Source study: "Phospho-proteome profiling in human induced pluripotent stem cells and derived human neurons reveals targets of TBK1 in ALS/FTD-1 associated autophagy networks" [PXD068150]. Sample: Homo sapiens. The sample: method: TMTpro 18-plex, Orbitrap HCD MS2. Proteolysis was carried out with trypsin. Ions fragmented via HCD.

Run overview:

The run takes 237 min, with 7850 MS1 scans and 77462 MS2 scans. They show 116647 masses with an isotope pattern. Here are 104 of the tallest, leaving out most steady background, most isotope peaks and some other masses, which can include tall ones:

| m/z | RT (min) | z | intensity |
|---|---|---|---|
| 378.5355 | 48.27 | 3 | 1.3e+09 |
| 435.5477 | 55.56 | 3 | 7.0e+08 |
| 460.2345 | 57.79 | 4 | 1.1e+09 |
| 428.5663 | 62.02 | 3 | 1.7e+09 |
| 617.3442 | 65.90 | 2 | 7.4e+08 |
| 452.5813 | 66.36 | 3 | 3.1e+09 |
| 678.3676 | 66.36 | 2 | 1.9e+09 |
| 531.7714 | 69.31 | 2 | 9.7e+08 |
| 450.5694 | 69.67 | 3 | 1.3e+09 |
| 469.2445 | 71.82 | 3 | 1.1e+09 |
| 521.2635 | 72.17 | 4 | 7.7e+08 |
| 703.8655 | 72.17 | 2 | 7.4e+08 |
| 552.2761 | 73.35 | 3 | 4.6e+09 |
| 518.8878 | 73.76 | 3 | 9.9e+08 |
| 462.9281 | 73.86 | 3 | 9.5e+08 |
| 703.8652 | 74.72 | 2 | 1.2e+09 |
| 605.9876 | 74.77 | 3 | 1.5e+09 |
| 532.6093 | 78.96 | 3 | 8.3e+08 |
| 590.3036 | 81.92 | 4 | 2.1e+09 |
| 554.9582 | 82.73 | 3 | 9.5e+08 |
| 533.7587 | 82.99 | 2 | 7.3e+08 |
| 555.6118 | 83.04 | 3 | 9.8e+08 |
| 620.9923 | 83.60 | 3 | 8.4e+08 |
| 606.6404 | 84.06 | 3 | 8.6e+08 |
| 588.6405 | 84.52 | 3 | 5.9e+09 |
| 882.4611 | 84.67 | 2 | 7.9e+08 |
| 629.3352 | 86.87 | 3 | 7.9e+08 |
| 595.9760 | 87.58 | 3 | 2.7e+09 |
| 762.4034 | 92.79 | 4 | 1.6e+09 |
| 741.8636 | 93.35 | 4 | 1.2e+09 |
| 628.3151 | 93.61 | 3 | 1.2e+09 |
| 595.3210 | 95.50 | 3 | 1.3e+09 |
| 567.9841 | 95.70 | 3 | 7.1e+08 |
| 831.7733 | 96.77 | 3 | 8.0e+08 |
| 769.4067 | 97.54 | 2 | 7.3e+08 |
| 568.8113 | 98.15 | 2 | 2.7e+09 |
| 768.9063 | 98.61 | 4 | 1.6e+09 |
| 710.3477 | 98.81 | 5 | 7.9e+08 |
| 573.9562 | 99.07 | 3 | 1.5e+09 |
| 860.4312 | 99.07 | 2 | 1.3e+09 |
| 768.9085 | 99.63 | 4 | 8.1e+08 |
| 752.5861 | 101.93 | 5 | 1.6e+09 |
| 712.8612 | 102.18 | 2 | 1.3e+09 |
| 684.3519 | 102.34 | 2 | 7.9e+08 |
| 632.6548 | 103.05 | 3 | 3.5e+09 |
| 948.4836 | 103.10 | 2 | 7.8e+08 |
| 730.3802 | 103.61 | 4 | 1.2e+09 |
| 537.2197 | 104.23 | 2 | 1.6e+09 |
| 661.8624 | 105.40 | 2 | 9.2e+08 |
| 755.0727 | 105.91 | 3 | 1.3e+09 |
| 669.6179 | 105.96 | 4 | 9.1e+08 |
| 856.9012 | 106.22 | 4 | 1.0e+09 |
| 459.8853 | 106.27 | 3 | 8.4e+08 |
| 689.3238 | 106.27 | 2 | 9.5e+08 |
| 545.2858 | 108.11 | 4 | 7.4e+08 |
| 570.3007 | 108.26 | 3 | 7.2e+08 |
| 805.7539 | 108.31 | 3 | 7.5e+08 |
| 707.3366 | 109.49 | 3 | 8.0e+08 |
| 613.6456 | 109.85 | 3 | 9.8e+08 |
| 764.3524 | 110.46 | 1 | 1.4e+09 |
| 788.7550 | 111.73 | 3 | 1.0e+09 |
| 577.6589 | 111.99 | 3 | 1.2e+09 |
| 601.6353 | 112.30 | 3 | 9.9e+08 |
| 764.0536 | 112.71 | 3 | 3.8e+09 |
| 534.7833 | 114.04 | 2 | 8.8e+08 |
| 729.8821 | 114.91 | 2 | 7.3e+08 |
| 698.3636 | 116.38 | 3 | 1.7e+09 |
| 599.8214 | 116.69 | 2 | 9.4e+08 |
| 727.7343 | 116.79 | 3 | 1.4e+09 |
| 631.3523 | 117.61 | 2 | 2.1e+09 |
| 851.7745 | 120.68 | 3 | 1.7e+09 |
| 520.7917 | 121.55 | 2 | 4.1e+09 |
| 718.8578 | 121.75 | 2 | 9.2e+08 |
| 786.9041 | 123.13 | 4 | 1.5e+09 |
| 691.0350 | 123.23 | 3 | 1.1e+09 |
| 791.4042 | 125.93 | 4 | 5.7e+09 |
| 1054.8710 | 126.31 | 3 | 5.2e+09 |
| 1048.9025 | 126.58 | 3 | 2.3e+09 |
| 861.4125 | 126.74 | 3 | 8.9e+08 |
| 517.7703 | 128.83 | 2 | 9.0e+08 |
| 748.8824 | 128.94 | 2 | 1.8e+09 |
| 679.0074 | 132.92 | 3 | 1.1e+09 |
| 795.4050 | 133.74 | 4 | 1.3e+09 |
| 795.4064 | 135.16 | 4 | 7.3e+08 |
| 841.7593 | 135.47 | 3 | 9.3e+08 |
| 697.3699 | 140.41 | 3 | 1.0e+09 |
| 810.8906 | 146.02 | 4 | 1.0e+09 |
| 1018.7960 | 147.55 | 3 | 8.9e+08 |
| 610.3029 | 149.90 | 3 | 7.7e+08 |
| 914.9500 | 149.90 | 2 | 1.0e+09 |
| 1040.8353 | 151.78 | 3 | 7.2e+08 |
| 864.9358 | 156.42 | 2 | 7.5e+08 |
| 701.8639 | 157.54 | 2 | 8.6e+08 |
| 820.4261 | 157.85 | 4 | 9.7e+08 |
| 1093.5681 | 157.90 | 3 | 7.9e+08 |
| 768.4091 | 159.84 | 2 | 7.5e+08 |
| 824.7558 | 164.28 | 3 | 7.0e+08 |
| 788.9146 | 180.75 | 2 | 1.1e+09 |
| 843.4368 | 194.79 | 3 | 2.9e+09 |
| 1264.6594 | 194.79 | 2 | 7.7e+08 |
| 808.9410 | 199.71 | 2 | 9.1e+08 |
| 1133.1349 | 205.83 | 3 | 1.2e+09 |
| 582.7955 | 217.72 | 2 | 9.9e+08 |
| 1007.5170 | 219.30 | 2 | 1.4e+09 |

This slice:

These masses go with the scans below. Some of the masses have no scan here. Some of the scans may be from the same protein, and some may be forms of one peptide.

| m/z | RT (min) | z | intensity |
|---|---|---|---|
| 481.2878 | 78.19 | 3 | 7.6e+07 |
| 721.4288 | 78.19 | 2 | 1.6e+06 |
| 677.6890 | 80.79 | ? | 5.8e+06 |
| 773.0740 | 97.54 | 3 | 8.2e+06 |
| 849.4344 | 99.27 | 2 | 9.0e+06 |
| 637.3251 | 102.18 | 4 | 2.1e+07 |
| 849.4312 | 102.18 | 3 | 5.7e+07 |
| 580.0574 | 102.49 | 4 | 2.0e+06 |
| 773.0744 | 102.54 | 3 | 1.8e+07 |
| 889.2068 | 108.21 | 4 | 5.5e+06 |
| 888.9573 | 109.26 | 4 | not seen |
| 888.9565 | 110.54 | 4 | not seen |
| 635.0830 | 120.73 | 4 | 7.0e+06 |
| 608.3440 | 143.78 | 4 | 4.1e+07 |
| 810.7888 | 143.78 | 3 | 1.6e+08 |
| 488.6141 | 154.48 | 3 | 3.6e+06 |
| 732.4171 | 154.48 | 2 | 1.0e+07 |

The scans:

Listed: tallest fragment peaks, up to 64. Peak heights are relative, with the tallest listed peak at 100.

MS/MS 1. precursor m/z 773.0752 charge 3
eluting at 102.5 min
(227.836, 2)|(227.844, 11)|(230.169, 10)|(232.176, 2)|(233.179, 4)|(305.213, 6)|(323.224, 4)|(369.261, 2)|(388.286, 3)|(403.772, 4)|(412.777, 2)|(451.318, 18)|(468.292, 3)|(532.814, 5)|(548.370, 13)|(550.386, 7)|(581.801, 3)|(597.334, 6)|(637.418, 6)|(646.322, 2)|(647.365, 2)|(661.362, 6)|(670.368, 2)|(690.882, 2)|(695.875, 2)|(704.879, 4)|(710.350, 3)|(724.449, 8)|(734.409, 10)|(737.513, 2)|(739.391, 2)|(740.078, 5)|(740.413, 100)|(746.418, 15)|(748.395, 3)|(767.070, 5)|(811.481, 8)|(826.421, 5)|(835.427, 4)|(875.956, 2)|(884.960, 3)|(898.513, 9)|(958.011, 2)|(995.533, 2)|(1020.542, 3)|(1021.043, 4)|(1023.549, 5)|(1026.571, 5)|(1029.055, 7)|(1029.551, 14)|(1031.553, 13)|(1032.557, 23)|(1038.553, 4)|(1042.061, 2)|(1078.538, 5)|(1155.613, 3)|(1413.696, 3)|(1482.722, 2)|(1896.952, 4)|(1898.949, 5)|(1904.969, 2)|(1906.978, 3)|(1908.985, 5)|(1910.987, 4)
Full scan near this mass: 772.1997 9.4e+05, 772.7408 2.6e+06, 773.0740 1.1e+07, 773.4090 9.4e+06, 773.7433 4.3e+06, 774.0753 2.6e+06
Labelled peaks:
* 451.318 = y1
* 550.386 = y2
* 637.418 = y3
* 724.449 = y4
* 811.481 = y5
* 898.513 = y6
* 1026.571 = y7
* 1155.613 = y8
* 1413.696 = y10
* 737.513 = b1
* 369.261 = b1++
* 581.801 = b4++
* 646.322 = b5++
* 710.350 = b6++
* 1482.722 = y11-H3PO4
* 403.772 = b2-H3PO4++
* 468.292 = b3-H3PO4++
* 532.814 = b4-H3PO4++
* 597.334 = b5-H3PO4++
* 661.362 = b6-H3PO4++
* 704.879 = b7-H3PO4++
* 748.395 = b8-H3PO4++
* 835.427 = b10-H3PO4++
* 884.960 = b11-H3PO4++
* 740.413 = parent-H3PO4+++
* 767.070 = parent-H2O+++
* 305.213 = intact tag
Peptide matches:
1) [TMTpro]-K[TMTpro]S[Phospho]EEEQSSSSVK[TMTpro], 0.99

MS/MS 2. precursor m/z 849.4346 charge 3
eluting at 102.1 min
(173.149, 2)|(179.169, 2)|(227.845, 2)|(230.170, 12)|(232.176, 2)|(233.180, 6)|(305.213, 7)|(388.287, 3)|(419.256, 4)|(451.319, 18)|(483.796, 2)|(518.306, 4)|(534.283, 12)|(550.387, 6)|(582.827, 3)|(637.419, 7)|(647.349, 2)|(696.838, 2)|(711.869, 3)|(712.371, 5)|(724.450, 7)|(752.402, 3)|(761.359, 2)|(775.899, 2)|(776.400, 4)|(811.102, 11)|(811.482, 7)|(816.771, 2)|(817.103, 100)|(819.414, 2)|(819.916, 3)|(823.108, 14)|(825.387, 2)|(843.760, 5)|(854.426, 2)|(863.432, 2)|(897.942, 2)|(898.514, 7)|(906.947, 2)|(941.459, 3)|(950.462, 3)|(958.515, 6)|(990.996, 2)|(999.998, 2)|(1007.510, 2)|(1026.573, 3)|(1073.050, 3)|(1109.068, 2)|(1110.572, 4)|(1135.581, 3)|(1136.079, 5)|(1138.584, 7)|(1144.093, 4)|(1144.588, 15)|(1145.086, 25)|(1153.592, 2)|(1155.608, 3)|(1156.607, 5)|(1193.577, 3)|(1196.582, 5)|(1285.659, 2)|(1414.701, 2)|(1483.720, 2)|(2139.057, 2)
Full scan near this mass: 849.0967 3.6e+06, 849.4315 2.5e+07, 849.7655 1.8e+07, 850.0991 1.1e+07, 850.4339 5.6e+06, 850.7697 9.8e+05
Compared with scan 1, the neutral mass is about 229.08 Da heavier. The peaks in common include scan 1's y1, y2, y3, y4, y5, y6, y7 and y8. Moved by the same mass, divided by the ion's charge: that scan's b1++ to 483.796 (b3++ here).
Labelled peaks:
* 451.319 = y1
* 550.387 = y2
* 637.419 = y3
* 724.450 = y4
* 811.482 = y5
* 898.514 = y6
* 1026.573 = y7
* 1155.608 = y8
* 419.256 = b1
* 534.283 = b2
* 483.796 = b3++
* 1138.584 = y8-NH3
* 518.306 = b4-H3PO4++
* 582.827 = b5-H3PO4++
* 647.349 = b6-H3PO4++
* 711.869 = b7-H3PO4++
* 775.899 = b8-H3PO4++
* 819.414 = b9-H3PO4++
* 816.771 = parent-H3PO4+++
* 843.760 = parent-NH3+++
* 305.213 = intact tag
* 776.400 = b8-H3PO4++ iso1
* 1156.607 = y8 iso1
Peptide matches:
1) [TMTpro]-NDK[TMTpro]S[Phospho]EEEQSSSSVK[TMTpro], 0.99

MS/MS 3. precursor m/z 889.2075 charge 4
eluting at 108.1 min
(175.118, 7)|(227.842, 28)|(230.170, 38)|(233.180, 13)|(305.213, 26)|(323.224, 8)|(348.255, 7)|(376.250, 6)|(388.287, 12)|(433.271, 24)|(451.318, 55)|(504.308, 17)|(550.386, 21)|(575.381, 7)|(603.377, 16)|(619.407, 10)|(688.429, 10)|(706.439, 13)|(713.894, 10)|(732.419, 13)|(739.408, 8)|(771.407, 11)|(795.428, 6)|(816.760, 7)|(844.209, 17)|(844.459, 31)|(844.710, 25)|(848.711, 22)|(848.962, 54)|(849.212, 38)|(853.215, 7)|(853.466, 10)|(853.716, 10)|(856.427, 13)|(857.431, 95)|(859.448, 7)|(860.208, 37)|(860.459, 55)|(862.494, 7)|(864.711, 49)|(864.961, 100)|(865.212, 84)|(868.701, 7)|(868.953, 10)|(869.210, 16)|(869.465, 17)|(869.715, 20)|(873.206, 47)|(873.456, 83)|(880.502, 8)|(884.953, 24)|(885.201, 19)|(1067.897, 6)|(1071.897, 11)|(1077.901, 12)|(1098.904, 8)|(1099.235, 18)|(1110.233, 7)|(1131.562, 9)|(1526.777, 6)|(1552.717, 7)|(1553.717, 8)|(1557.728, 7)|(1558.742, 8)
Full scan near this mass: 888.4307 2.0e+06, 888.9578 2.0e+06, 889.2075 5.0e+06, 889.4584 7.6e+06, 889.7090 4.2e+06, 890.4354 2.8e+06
Labelled peaks:
* 451.318 = y1
* 550.386 = y2
* 433.271 = b1
* 504.308 = b2
* 603.377 = b3
* 732.419 = b4
* 713.894 = b7++
* 771.407 = b8++
* 816.760 = b13+++
* 859.448 = b14+++
* 619.407 = y3-H3PO4
* 706.439 = y4-H3PO4
* 880.502 = y6-H3PO4
* 575.381 = a3
* 864.711 = parent-H3PO4++++
* 873.206 = parent-CH4SO++++
* 884.953 = parent-NH3++++
* 305.213 = intact tag
* 864.961 = parent-H3PO4++++ iso1
* 865.212 = parent-H3PO4++++ iso2
* 873.456 = parent-CH4SO++++ iso1
* 885.201 = parent-NH3++++ iso1
Peptide matches:
1) [TMTpro]-QAVEM[Oxidation]K[TMTpro]N[Deamidated]DK[TMTpro]SEEEQSSSS[Phospho]VK[TMTpro], 0.90

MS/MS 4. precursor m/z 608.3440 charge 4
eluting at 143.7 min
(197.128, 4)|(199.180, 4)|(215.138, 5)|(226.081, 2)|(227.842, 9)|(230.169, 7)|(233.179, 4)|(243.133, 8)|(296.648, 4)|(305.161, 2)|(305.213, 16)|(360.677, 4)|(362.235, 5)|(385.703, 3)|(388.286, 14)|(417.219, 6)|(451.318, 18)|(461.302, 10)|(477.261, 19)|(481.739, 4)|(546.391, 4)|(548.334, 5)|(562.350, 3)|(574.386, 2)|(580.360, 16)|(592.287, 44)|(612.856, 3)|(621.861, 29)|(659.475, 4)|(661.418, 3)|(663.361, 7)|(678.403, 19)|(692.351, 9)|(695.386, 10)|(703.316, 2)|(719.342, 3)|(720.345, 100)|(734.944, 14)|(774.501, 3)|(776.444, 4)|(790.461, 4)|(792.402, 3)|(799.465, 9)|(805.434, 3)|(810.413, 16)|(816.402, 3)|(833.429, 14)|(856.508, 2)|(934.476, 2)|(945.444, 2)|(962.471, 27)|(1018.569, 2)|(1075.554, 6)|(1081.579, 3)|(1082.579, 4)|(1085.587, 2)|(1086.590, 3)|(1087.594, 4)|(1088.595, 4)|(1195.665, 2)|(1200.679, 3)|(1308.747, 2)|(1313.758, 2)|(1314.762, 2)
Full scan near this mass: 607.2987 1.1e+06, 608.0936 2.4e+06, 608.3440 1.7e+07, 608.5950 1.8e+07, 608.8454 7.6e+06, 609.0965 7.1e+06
Labelled peaks:
* 451.318 = y1
* 580.360 = y2
* 695.386 = y3
* 810.413 = y4
* 621.861 = y5++
* 678.403 = y6++
* 734.944 = y7++
* 799.465 = y8++
* 362.235 = b1
* 477.261 = b2
* 592.287 = b3
* 720.345 = b4
* 833.429 = b5
* 962.471 = b6
* 1075.554 = b7
* 562.350 = y2-H2O
* 792.402 = y4-H2O
* 612.856 = y5-H2O++
* 790.461 = y8-H2O++
* 703.316 = b4-NH3
* 816.402 = b5-NH3
* 945.444 = b6-NH3
* 692.351 = a4
* 805.434 = a5
* 934.476 = a6
* 215.138 = int(LE-CO)
* 243.133 = int(LE)
* 546.391 = int(IK[TMTpro])
* 548.334 = int(K[TMTpro]D)
* 659.475 = int(LIK[TMTpro])
* 661.418 = int(IK[TMTpro]D)
* 663.361 = int(K[TMTpro]DD)
* 774.501 = int(LIK[TMTpro]D)
* 776.444 = int(IK[TMTpro]DD)
* 305.213 = intact tag
Peptide matches:
1) [TMTpro]-GDDQLELIK[TMTpro]DDEK[TMTpro], 0.99

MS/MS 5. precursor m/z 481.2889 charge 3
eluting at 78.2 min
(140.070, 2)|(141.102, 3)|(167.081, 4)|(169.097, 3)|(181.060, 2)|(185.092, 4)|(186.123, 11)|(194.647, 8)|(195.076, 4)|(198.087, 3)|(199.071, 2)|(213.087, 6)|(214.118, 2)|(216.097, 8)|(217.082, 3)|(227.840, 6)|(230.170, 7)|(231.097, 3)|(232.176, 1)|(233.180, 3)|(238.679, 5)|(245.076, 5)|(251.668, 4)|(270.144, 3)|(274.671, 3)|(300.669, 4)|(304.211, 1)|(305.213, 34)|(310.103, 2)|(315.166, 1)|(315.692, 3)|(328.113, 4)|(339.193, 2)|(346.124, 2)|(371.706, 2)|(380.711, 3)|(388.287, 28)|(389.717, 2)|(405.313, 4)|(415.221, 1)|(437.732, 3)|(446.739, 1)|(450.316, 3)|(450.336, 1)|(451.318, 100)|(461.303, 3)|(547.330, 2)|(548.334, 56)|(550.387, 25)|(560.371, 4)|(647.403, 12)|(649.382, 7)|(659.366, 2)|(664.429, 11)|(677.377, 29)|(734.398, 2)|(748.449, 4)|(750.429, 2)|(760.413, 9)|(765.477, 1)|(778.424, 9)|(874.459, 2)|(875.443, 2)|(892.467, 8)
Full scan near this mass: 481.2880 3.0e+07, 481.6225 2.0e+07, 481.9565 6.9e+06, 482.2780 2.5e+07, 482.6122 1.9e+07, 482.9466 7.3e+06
Labelled peaks:
* 451.318 = y1
* 550.387 = y2
* 664.429 = y3
* 765.477 = y4
* 548.334 = b2
* 274.671 = b2++
* 677.377 = b3
* 339.193 = b3++
* 778.424 = b4
* 389.717 = b4++
* 892.467 = b5
* 446.739 = b5++
* 647.403 = y3-NH3
* 748.449 = y4-NH3
* 659.366 = b3-H2O
* 760.413 = b4-H2O
* 380.711 = b4-H2O++
* 874.459 = b5-H2O
* 875.443 = b5-NH3
* 437.732 = b5-H2O++
* 405.313 = a1
* 649.382 = a3
* 750.429 = a4
* 186.123 = int(NV-CO)
* 198.087 = int(TN-H2O)
* 213.087 = int(ET-H2O)
* 214.118 = int(NV)
* 216.097 = int(TN)
* 217.082 = int(DE-CO)
* 231.097 = int(ET)
* 245.076 = int(DE)
* 315.166 = int(TNV)
* 328.113 = int(DET-H2O)
* 346.124 = int(DET)
* 305.213 = intact tag
Peptide matches:
1) K[TMTpro]DETNVK[TMTpro], 0.70
2) [TMTpro]-KDETNVK[TMTpro], 0.05
3) none of these, 0.25

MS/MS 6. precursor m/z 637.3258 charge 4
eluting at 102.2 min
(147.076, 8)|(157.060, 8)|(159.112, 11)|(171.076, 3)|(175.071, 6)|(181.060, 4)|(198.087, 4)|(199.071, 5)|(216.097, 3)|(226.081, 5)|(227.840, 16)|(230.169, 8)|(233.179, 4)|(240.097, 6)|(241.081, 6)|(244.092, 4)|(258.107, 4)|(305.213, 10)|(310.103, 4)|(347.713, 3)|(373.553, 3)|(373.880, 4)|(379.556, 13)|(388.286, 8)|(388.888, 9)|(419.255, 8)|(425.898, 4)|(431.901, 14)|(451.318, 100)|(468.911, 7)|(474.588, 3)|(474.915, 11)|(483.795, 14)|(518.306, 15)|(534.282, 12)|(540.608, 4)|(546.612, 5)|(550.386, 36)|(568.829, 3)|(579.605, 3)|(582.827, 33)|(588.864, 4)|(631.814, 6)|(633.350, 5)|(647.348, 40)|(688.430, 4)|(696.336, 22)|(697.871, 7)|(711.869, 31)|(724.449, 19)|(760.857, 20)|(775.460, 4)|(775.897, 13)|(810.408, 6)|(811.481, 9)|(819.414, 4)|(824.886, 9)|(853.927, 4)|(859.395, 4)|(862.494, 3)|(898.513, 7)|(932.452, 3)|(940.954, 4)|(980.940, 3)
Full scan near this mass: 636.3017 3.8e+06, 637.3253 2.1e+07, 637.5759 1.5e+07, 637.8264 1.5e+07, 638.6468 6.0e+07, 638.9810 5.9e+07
Same neutral mass as scan 2, at another charge and at about the same time. Shared peaks include scan 2's b1, b2, b3++, y1, y2, y4, y5 and y6.
Labelled peaks:
* 451.318 = y1
* 550.386 = y2
* 724.449 = y4
* 811.481 = y5
* 898.513 = y6
* 419.255 = b1
* 534.282 = b2
* 483.795 = b3++
* 631.814 = b5++
* 696.336 = b6++
* 760.857 = b7++
* 824.886 = b8++
* 518.306 = b4-H3PO4++
* 582.827 = b5-H3PO4++
* 647.348 = b6-H3PO4++
* 711.869 = b7-H3PO4++
* 775.897 = b8-H3PO4++
* 819.414 = b9-H3PO4++
* 859.395 = b9-H2O++
* 147.076 = int(SS-CO)
* 157.060 = int(SS-H2O)
* 175.071 = int(SS)
* 198.087 = int(QS-H2O)
* 216.097 = int(QS)
* 240.097 = int(EQ-H2O)
* 258.107 = int(EQ)
* 305.213 = intact tag
Peptide matches:
1) [TMTpro]-NDK[TMTpro]S[Phospho]EEEQSSSSVK[TMTpro], 0.99

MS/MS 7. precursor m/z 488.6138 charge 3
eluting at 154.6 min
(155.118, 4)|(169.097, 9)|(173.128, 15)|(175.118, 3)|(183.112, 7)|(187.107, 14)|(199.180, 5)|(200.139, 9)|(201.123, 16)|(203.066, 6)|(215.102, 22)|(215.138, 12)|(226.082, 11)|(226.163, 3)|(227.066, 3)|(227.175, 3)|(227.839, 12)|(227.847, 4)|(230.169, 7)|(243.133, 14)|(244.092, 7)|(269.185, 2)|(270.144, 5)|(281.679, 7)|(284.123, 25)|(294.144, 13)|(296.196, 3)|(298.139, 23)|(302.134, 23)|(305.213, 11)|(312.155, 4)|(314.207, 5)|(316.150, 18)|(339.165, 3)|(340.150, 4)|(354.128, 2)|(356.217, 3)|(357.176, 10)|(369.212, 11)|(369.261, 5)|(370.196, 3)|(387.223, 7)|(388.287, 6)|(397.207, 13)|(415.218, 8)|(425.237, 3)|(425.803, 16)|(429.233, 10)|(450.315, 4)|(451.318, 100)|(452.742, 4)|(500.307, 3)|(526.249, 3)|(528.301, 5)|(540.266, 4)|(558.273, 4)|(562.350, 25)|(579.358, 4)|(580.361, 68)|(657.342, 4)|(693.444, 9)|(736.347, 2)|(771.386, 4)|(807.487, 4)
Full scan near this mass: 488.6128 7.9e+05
Labelled peaks:
* 451.318 = y1
* 226.163 = y1++
* 580.361 = y2
* 693.444 = y3
* 807.487 = y4
* 215.102 = b2
* 302.134 = b3
* 415.218 = b4
* 528.301 = b5
* 657.342 = b6
* 771.386 = b7
* 562.350 = y2-H2O
* 281.679 = y2-H2O++
* 284.123 = b3-H2O
* 397.207 = b4-H2O
* 187.107 = a2
* 387.223 = a4
* 500.307 = a5
* 173.128 = int(SL-CO)
* 183.112 = int(SL-H2O)
* 199.180 = int(LL-CO)
* 201.123 = int(SL)
* 203.066 = int(DS)
* 215.138 = int(LE-CO)
* 226.082 = int(EN-H2O)
* 227.175 = int(LL)
* 243.133 = int(LE)
* 244.092 = int(EN)
* 296.196 = int(SLL-H2O)
* 298.139 = int(DSL-H2O)
* 314.207 = int(SLL)
* 316.150 = int(DSL)
* 339.165 = int(LEN-H2O)
* 356.217 = int(LLE)
* 357.176 = int(LEN)
* 429.233 = int(DSLL)
* 305.213 = intact tag
Peptide matches:
1) VDSLLENLEK[TMTpro], 0.99

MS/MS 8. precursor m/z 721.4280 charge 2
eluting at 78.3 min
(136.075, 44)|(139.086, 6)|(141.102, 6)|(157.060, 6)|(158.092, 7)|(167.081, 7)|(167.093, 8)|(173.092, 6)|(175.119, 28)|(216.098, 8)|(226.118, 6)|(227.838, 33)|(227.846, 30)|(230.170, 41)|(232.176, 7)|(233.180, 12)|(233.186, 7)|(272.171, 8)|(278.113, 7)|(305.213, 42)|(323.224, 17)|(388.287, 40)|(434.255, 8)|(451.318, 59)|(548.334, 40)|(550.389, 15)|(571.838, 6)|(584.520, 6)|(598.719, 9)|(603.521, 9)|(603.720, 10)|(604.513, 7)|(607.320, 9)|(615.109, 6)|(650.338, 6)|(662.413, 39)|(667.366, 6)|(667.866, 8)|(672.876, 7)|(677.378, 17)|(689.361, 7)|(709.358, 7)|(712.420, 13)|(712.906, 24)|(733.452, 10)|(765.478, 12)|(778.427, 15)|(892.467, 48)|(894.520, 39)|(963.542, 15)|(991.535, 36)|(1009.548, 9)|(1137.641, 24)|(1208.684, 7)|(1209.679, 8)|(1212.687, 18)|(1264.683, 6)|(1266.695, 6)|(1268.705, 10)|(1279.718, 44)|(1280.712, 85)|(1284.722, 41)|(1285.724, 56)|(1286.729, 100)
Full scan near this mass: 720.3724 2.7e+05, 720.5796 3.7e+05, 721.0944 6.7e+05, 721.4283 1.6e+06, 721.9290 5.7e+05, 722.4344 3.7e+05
Labelled peaks:
* 451.318 = y1
* 550.389 = y2
* 765.478 = y4
* 894.520 = y5
* 1009.548 = y6
* 548.334 = b2
* 677.378 = b3
* 778.427 = b4
* 892.467 = b5
* 991.535 = b6
* 963.542 = a6
* 712.420 = parent-H2O++
* 305.213 = intact tag
Peptide matches:
1) K[TMTpro]DETNVK[TMTpro], 0.80
2) none of these, 0.20

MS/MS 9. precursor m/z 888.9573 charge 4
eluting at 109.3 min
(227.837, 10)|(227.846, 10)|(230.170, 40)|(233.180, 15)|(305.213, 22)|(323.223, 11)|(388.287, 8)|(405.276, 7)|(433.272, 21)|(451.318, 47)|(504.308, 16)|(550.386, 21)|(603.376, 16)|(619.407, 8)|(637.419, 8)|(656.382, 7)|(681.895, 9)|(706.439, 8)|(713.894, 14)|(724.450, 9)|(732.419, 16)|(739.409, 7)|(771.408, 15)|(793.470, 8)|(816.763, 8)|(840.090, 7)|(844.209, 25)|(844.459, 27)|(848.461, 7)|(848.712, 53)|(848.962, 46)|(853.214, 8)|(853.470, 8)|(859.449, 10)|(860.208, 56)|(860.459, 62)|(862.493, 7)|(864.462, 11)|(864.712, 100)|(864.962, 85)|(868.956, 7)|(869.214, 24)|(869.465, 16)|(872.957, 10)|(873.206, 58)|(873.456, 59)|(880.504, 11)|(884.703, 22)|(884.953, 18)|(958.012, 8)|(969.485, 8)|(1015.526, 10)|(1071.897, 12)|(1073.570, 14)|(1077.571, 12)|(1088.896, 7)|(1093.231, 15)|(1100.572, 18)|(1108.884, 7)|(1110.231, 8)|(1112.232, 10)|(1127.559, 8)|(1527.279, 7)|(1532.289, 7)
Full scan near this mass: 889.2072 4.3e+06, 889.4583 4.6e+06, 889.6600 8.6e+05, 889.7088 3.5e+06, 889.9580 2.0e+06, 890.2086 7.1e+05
Compared with scan 3, the neutral mass is about 1.00 Da lighter. Recurring here: scan 3's b1, b2, b3, b4, y1 and y2.
Labelled peaks:
* 451.318 = y1
* 550.386 = y2
* 637.419 = y3
* 724.450 = y4
* 433.272 = b1
* 504.308 = b2
* 603.376 = b3
* 732.419 = b4
* 656.382 = b6++
* 619.407 = y3-H2O
* 706.439 = y4-H2O
* 793.470 = y5-H3PO4
* 880.504 = y6-H3PO4
* 958.012 = y12-H3PO4++
* 1015.526 = y13-H3PO4++
* 405.276 = a1
* 864.462 = parent-H3PO4++++
* 872.957 = parent-CH4SO++++
* 884.703 = parent-NH3++++
* 305.213 = intact tag
* 884.953 = parent-NH3++++ iso1
Peptide matches:
1) [TMTpro]-QAVEM[Oxidation]K[TMTpro]NDK[TMTpro]SEEEQSS[Phospho]SSVK[TMTpro], 0.65
2) [TMTpro]-QAVEM[Oxidation]K[TMTpro]NDK[TMTpro]SEEEQSSS[Phospho]SVK[TMTpro], 0.15
3) [TMTpro]-QAVEM[Oxidation]K[TMTpro]NDK[TMTpro]SEEEQS[Phospho]SSSVK[TMTpro], 0.10

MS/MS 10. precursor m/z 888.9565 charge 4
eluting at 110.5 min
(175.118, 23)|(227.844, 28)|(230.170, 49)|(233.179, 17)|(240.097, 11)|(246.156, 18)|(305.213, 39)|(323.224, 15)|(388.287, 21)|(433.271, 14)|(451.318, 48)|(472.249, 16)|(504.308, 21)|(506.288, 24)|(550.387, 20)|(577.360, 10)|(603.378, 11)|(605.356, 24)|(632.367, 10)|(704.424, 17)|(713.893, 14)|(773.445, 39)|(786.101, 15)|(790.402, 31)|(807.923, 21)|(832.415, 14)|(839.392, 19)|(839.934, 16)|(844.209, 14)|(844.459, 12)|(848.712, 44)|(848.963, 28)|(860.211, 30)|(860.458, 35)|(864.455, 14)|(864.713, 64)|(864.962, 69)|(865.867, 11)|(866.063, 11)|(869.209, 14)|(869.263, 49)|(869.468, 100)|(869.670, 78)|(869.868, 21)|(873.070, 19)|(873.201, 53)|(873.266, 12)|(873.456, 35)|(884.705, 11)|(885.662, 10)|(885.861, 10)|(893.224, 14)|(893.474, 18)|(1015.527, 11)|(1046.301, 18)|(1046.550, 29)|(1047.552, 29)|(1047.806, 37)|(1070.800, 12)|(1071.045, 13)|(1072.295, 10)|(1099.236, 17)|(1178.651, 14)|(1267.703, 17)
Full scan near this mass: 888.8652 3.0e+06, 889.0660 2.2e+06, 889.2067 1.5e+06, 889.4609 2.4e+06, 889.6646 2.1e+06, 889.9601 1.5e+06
Labelled peaks:
* 451.318 = y1
* 550.387 = y2
* 433.271 = b1
* 504.308 = b2
* 603.378 = b3
* 1015.527 = y13-H3PO4++
* 884.705 = parent-NH3++++
* 305.213 = intact tag
Peptide matches:
1) [TMTpro]-QAVEM[Oxidation]K[TMTpro]NDK[TMTpro]SEEEQSSSS[Phospho]VK[TMTpro], 0.25
2) [TMTpro]-QAVEM[Oxidation]K[TMTpro]NDK[TMTpro]SEEEQSSS[Phospho]SVK[TMTpro], 0.25
3) [TMTpro]-QAVEM[Oxidation]K[TMTpro]NDK[TMTpro]SEEEQSS[Phospho]SSVK[TMTpro], 0.15
4) [TMTpro]-QAVEM[Oxidation]K[TMTpro]NDK[TMTpro]SEEEQS[Phospho]SSSVK[TMTpro], 0.15
5) none of these, 0.20

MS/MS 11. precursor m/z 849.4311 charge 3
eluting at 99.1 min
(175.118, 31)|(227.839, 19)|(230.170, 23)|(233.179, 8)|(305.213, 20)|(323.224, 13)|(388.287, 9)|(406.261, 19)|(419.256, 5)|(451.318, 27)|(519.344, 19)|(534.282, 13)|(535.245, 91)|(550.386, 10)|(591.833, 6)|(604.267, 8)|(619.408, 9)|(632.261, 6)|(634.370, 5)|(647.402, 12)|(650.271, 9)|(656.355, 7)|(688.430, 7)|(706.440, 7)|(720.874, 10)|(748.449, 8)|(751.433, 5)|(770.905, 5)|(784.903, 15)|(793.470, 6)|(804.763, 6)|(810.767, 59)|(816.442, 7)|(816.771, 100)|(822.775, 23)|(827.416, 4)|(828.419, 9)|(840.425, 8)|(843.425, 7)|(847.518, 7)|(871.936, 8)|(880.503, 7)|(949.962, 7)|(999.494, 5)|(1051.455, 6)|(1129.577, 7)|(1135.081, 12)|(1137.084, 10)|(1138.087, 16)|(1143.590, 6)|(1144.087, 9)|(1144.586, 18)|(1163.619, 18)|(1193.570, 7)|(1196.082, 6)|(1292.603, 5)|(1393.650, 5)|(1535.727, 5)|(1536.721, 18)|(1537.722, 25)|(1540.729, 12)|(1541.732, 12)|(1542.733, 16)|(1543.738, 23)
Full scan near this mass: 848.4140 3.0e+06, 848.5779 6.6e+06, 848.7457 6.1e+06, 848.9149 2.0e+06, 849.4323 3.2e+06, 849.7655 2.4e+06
Same neutral mass as scan 6, at another charge, but 3 min earlier. A modification may sit on another residue here, which would move the fragments between the two sites. The peaks in common include scan 6's b1, b2, y1 and y2.
Labelled peaks:
* 451.318 = y1
* 550.386 = y2
* 419.256 = b1
* 534.282 = b2
* 591.833 = b5++
* 656.355 = b6++
* 720.874 = b7++
* 784.903 = b8++
* 828.419 = b9++
* 871.936 = b10++
* 619.408 = y3-H3PO4
* 706.440 = y4-H3PO4
* 793.470 = y5-H3PO4
* 880.503 = y6-H3PO4
* 949.962 = b12-H3PO4++
* 999.494 = b13-H3PO4++
* 816.771 = parent-H3PO4+++
* 843.425 = parent-H2O+++
* 305.213 = intact tag
Peptide matches:
1) [TMTpro]-NDK[TMTpro]SEEEQSSSS[Phospho]VK[TMTpro], 0.90
2) [TMTpro]-NDK[TMTpro]SEEEQSSS[Phospho]SVK[TMTpro], 0.10

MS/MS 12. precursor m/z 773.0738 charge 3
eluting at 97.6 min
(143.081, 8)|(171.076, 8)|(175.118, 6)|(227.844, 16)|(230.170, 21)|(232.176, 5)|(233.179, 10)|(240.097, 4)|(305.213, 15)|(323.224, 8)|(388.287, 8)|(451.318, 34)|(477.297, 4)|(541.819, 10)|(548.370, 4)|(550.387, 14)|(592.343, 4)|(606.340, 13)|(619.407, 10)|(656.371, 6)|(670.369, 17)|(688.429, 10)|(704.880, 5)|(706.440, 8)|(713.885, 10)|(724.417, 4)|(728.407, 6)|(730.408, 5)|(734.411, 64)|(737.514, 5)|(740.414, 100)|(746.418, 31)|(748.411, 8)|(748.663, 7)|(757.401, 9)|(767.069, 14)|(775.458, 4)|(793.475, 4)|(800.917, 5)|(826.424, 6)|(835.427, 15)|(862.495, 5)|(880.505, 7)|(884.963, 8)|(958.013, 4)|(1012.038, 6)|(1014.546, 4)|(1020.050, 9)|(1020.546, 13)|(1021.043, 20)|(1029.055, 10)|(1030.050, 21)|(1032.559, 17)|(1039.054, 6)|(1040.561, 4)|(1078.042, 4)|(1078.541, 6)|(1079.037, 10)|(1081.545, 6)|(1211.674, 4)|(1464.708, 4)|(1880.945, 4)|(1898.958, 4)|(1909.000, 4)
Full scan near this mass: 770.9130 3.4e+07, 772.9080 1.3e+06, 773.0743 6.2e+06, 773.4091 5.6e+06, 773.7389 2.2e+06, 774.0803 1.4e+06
The same precursor as scan 1, but 5 min earlier. A modification may sit on another residue here, which would move the fragments between the two sites. Shared peaks include scan 1's b1, y1 and y2.
Labelled peaks:
* 451.318 = y1
* 550.387 = y2
* 737.514 = b1
* 477.297 = b3++
* 541.819 = b4++
* 1211.674 = b5
* 606.340 = b5++
* 670.369 = b6++
* 713.885 = b7++
* 757.401 = b8++
* 800.917 = b9++
* 619.407 = y3-H3PO4
* 706.440 = y4-H3PO4
* 793.475 = y5-H3PO4
* 880.505 = y6-H3PO4
* 704.880 = b7-H2O++
* 835.427 = b10-H3PO4++
* 884.963 = b11-H3PO4++
* 740.414 = parent-H3PO4+++
* 767.069 = parent-H2O+++
* 305.213 = intact tag
Peptide matches:
1) [TMTpro]-K[TMTpro]SEEEQSSSS[Phospho]VK[TMTpro], 0.98

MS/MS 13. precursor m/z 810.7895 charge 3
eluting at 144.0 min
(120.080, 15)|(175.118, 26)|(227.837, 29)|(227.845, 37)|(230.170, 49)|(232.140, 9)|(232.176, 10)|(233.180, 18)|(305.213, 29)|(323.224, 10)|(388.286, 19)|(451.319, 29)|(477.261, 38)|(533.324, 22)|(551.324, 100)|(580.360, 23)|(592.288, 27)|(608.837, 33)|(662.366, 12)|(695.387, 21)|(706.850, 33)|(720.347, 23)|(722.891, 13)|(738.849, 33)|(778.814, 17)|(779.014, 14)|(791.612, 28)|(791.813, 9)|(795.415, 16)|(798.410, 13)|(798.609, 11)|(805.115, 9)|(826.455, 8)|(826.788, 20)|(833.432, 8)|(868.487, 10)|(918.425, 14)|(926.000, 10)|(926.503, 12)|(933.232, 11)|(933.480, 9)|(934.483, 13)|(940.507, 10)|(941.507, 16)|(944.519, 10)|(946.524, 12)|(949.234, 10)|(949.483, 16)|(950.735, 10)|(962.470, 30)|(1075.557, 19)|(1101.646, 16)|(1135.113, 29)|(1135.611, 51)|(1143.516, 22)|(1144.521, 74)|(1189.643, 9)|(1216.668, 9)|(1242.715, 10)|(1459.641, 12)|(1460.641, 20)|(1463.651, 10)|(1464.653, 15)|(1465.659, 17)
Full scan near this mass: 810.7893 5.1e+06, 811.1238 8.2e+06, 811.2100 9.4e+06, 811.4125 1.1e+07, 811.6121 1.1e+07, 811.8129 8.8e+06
The same neutral mass as scan 4, in a different charge state and at about the same time. Recurring here: that scan's b3, b4, b5, b6, b7, y1, y2 and y3.
Labelled peaks:
* 451.319 = y1
* 580.360 = y2
* 695.387 = y3
* 1242.715 = y5
* 477.261 = b2
* 592.288 = b3
* 720.347 = b4
* 833.432 = b5
* 962.470 = b6
* 1075.557 = b7
* 868.487 = b10++
* 926.000 = b11++
* 934.483 = a6
* 805.115 = parent-NH3+++
* 305.213 = intact tag
* 926.503 = b11++ iso1
Peptide matches:
1) [TMTpro]-GDDQLELIK[TMTpro]DDEK[TMTpro], 0.99

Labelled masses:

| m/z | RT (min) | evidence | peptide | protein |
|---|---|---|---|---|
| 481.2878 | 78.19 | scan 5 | K[TMTpro]DETNVK[TMTpro] (uncertain) | HNRNPC, if the peptide is right |
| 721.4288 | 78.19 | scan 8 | K[TMTpro]DETNVK[TMTpro] (uncertain) | HNRNPC, if the peptide is right |
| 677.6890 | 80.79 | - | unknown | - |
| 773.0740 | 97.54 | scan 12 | [TMTpro]-K[TMTpro]SEEEQSSSS[Phospho]VK[TMTpro] | HNRNPC |
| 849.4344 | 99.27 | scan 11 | [TMTpro]-NDK[TMTpro]SEEEQSSSS[Phospho]VK[TMTpro] (site uncertain) | HNRNPC |
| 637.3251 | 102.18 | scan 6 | [TMTpro]-NDK[TMTpro]S[Phospho]EEEQSSSSVK[TMTpro] | HNRNPC |
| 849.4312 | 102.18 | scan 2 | [TMTpro]-NDK[TMTpro]S[Phospho]EEEQSSSSVK[TMTpro] | HNRNPC |
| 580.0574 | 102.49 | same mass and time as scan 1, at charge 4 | [TMTpro]-K[TMTpro]S[Phospho]EEEQSSSSVK[TMTpro] | HNRNPC |
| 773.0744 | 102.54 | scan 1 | [TMTpro]-K[TMTpro]S[Phospho]EEEQSSSSVK[TMTpro] | HNRNPC |
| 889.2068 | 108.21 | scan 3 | [TMTpro]-QAVEM[Oxidation]K[TMTpro]N[Deamidated]DK[TMTpro]SEEEQSSSS[Phospho]VK[TMTpro] | HNRNPC |
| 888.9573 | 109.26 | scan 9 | [TMTpro]-QAVEM[Oxidation]K[TMTpro]NDK[TMTpro]SEEEQSS[Phospho]SSVK[TMTpro] (site uncertain) | HNRNPC |
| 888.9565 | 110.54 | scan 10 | [TMTpro]-QAVEM[Oxidation]K[TMTpro]NDK[TMTpro]SEEEQSSSS[Phospho]VK[TMTpro] (only a guess) | HNRNPC, if the peptide is right |
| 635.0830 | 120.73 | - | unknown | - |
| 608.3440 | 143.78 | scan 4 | [TMTpro]-GDDQLELIK[TMTpro]DDEK[TMTpro] | HNRNPC (or a close relative) |
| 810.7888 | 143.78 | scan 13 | [TMTpro]-GDDQLELIK[TMTpro]DDEK[TMTpro] | HNRNPC (or a close relative) |
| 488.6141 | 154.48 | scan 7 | VDSLLENLEK[TMTpro] | HNRNPC (or a close relative) |
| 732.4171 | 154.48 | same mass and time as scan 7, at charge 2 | VDSLLENLEK[TMTpro] | HNRNPC (or a close relative) |

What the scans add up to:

- Scans 1, 2, 3, 4, 6, 7, 9, 11, 12 and 13: 5 peptides of Heterogeneous nuclear ribonucleoproteins C1/C2 (HNRNPC, P07910). These scans cover residues 207-216, 224-243 and 276-288 of its 306 residues. 2 of the peptides could also come from a close relative. Scans 5, 8 and 10 may belong here too.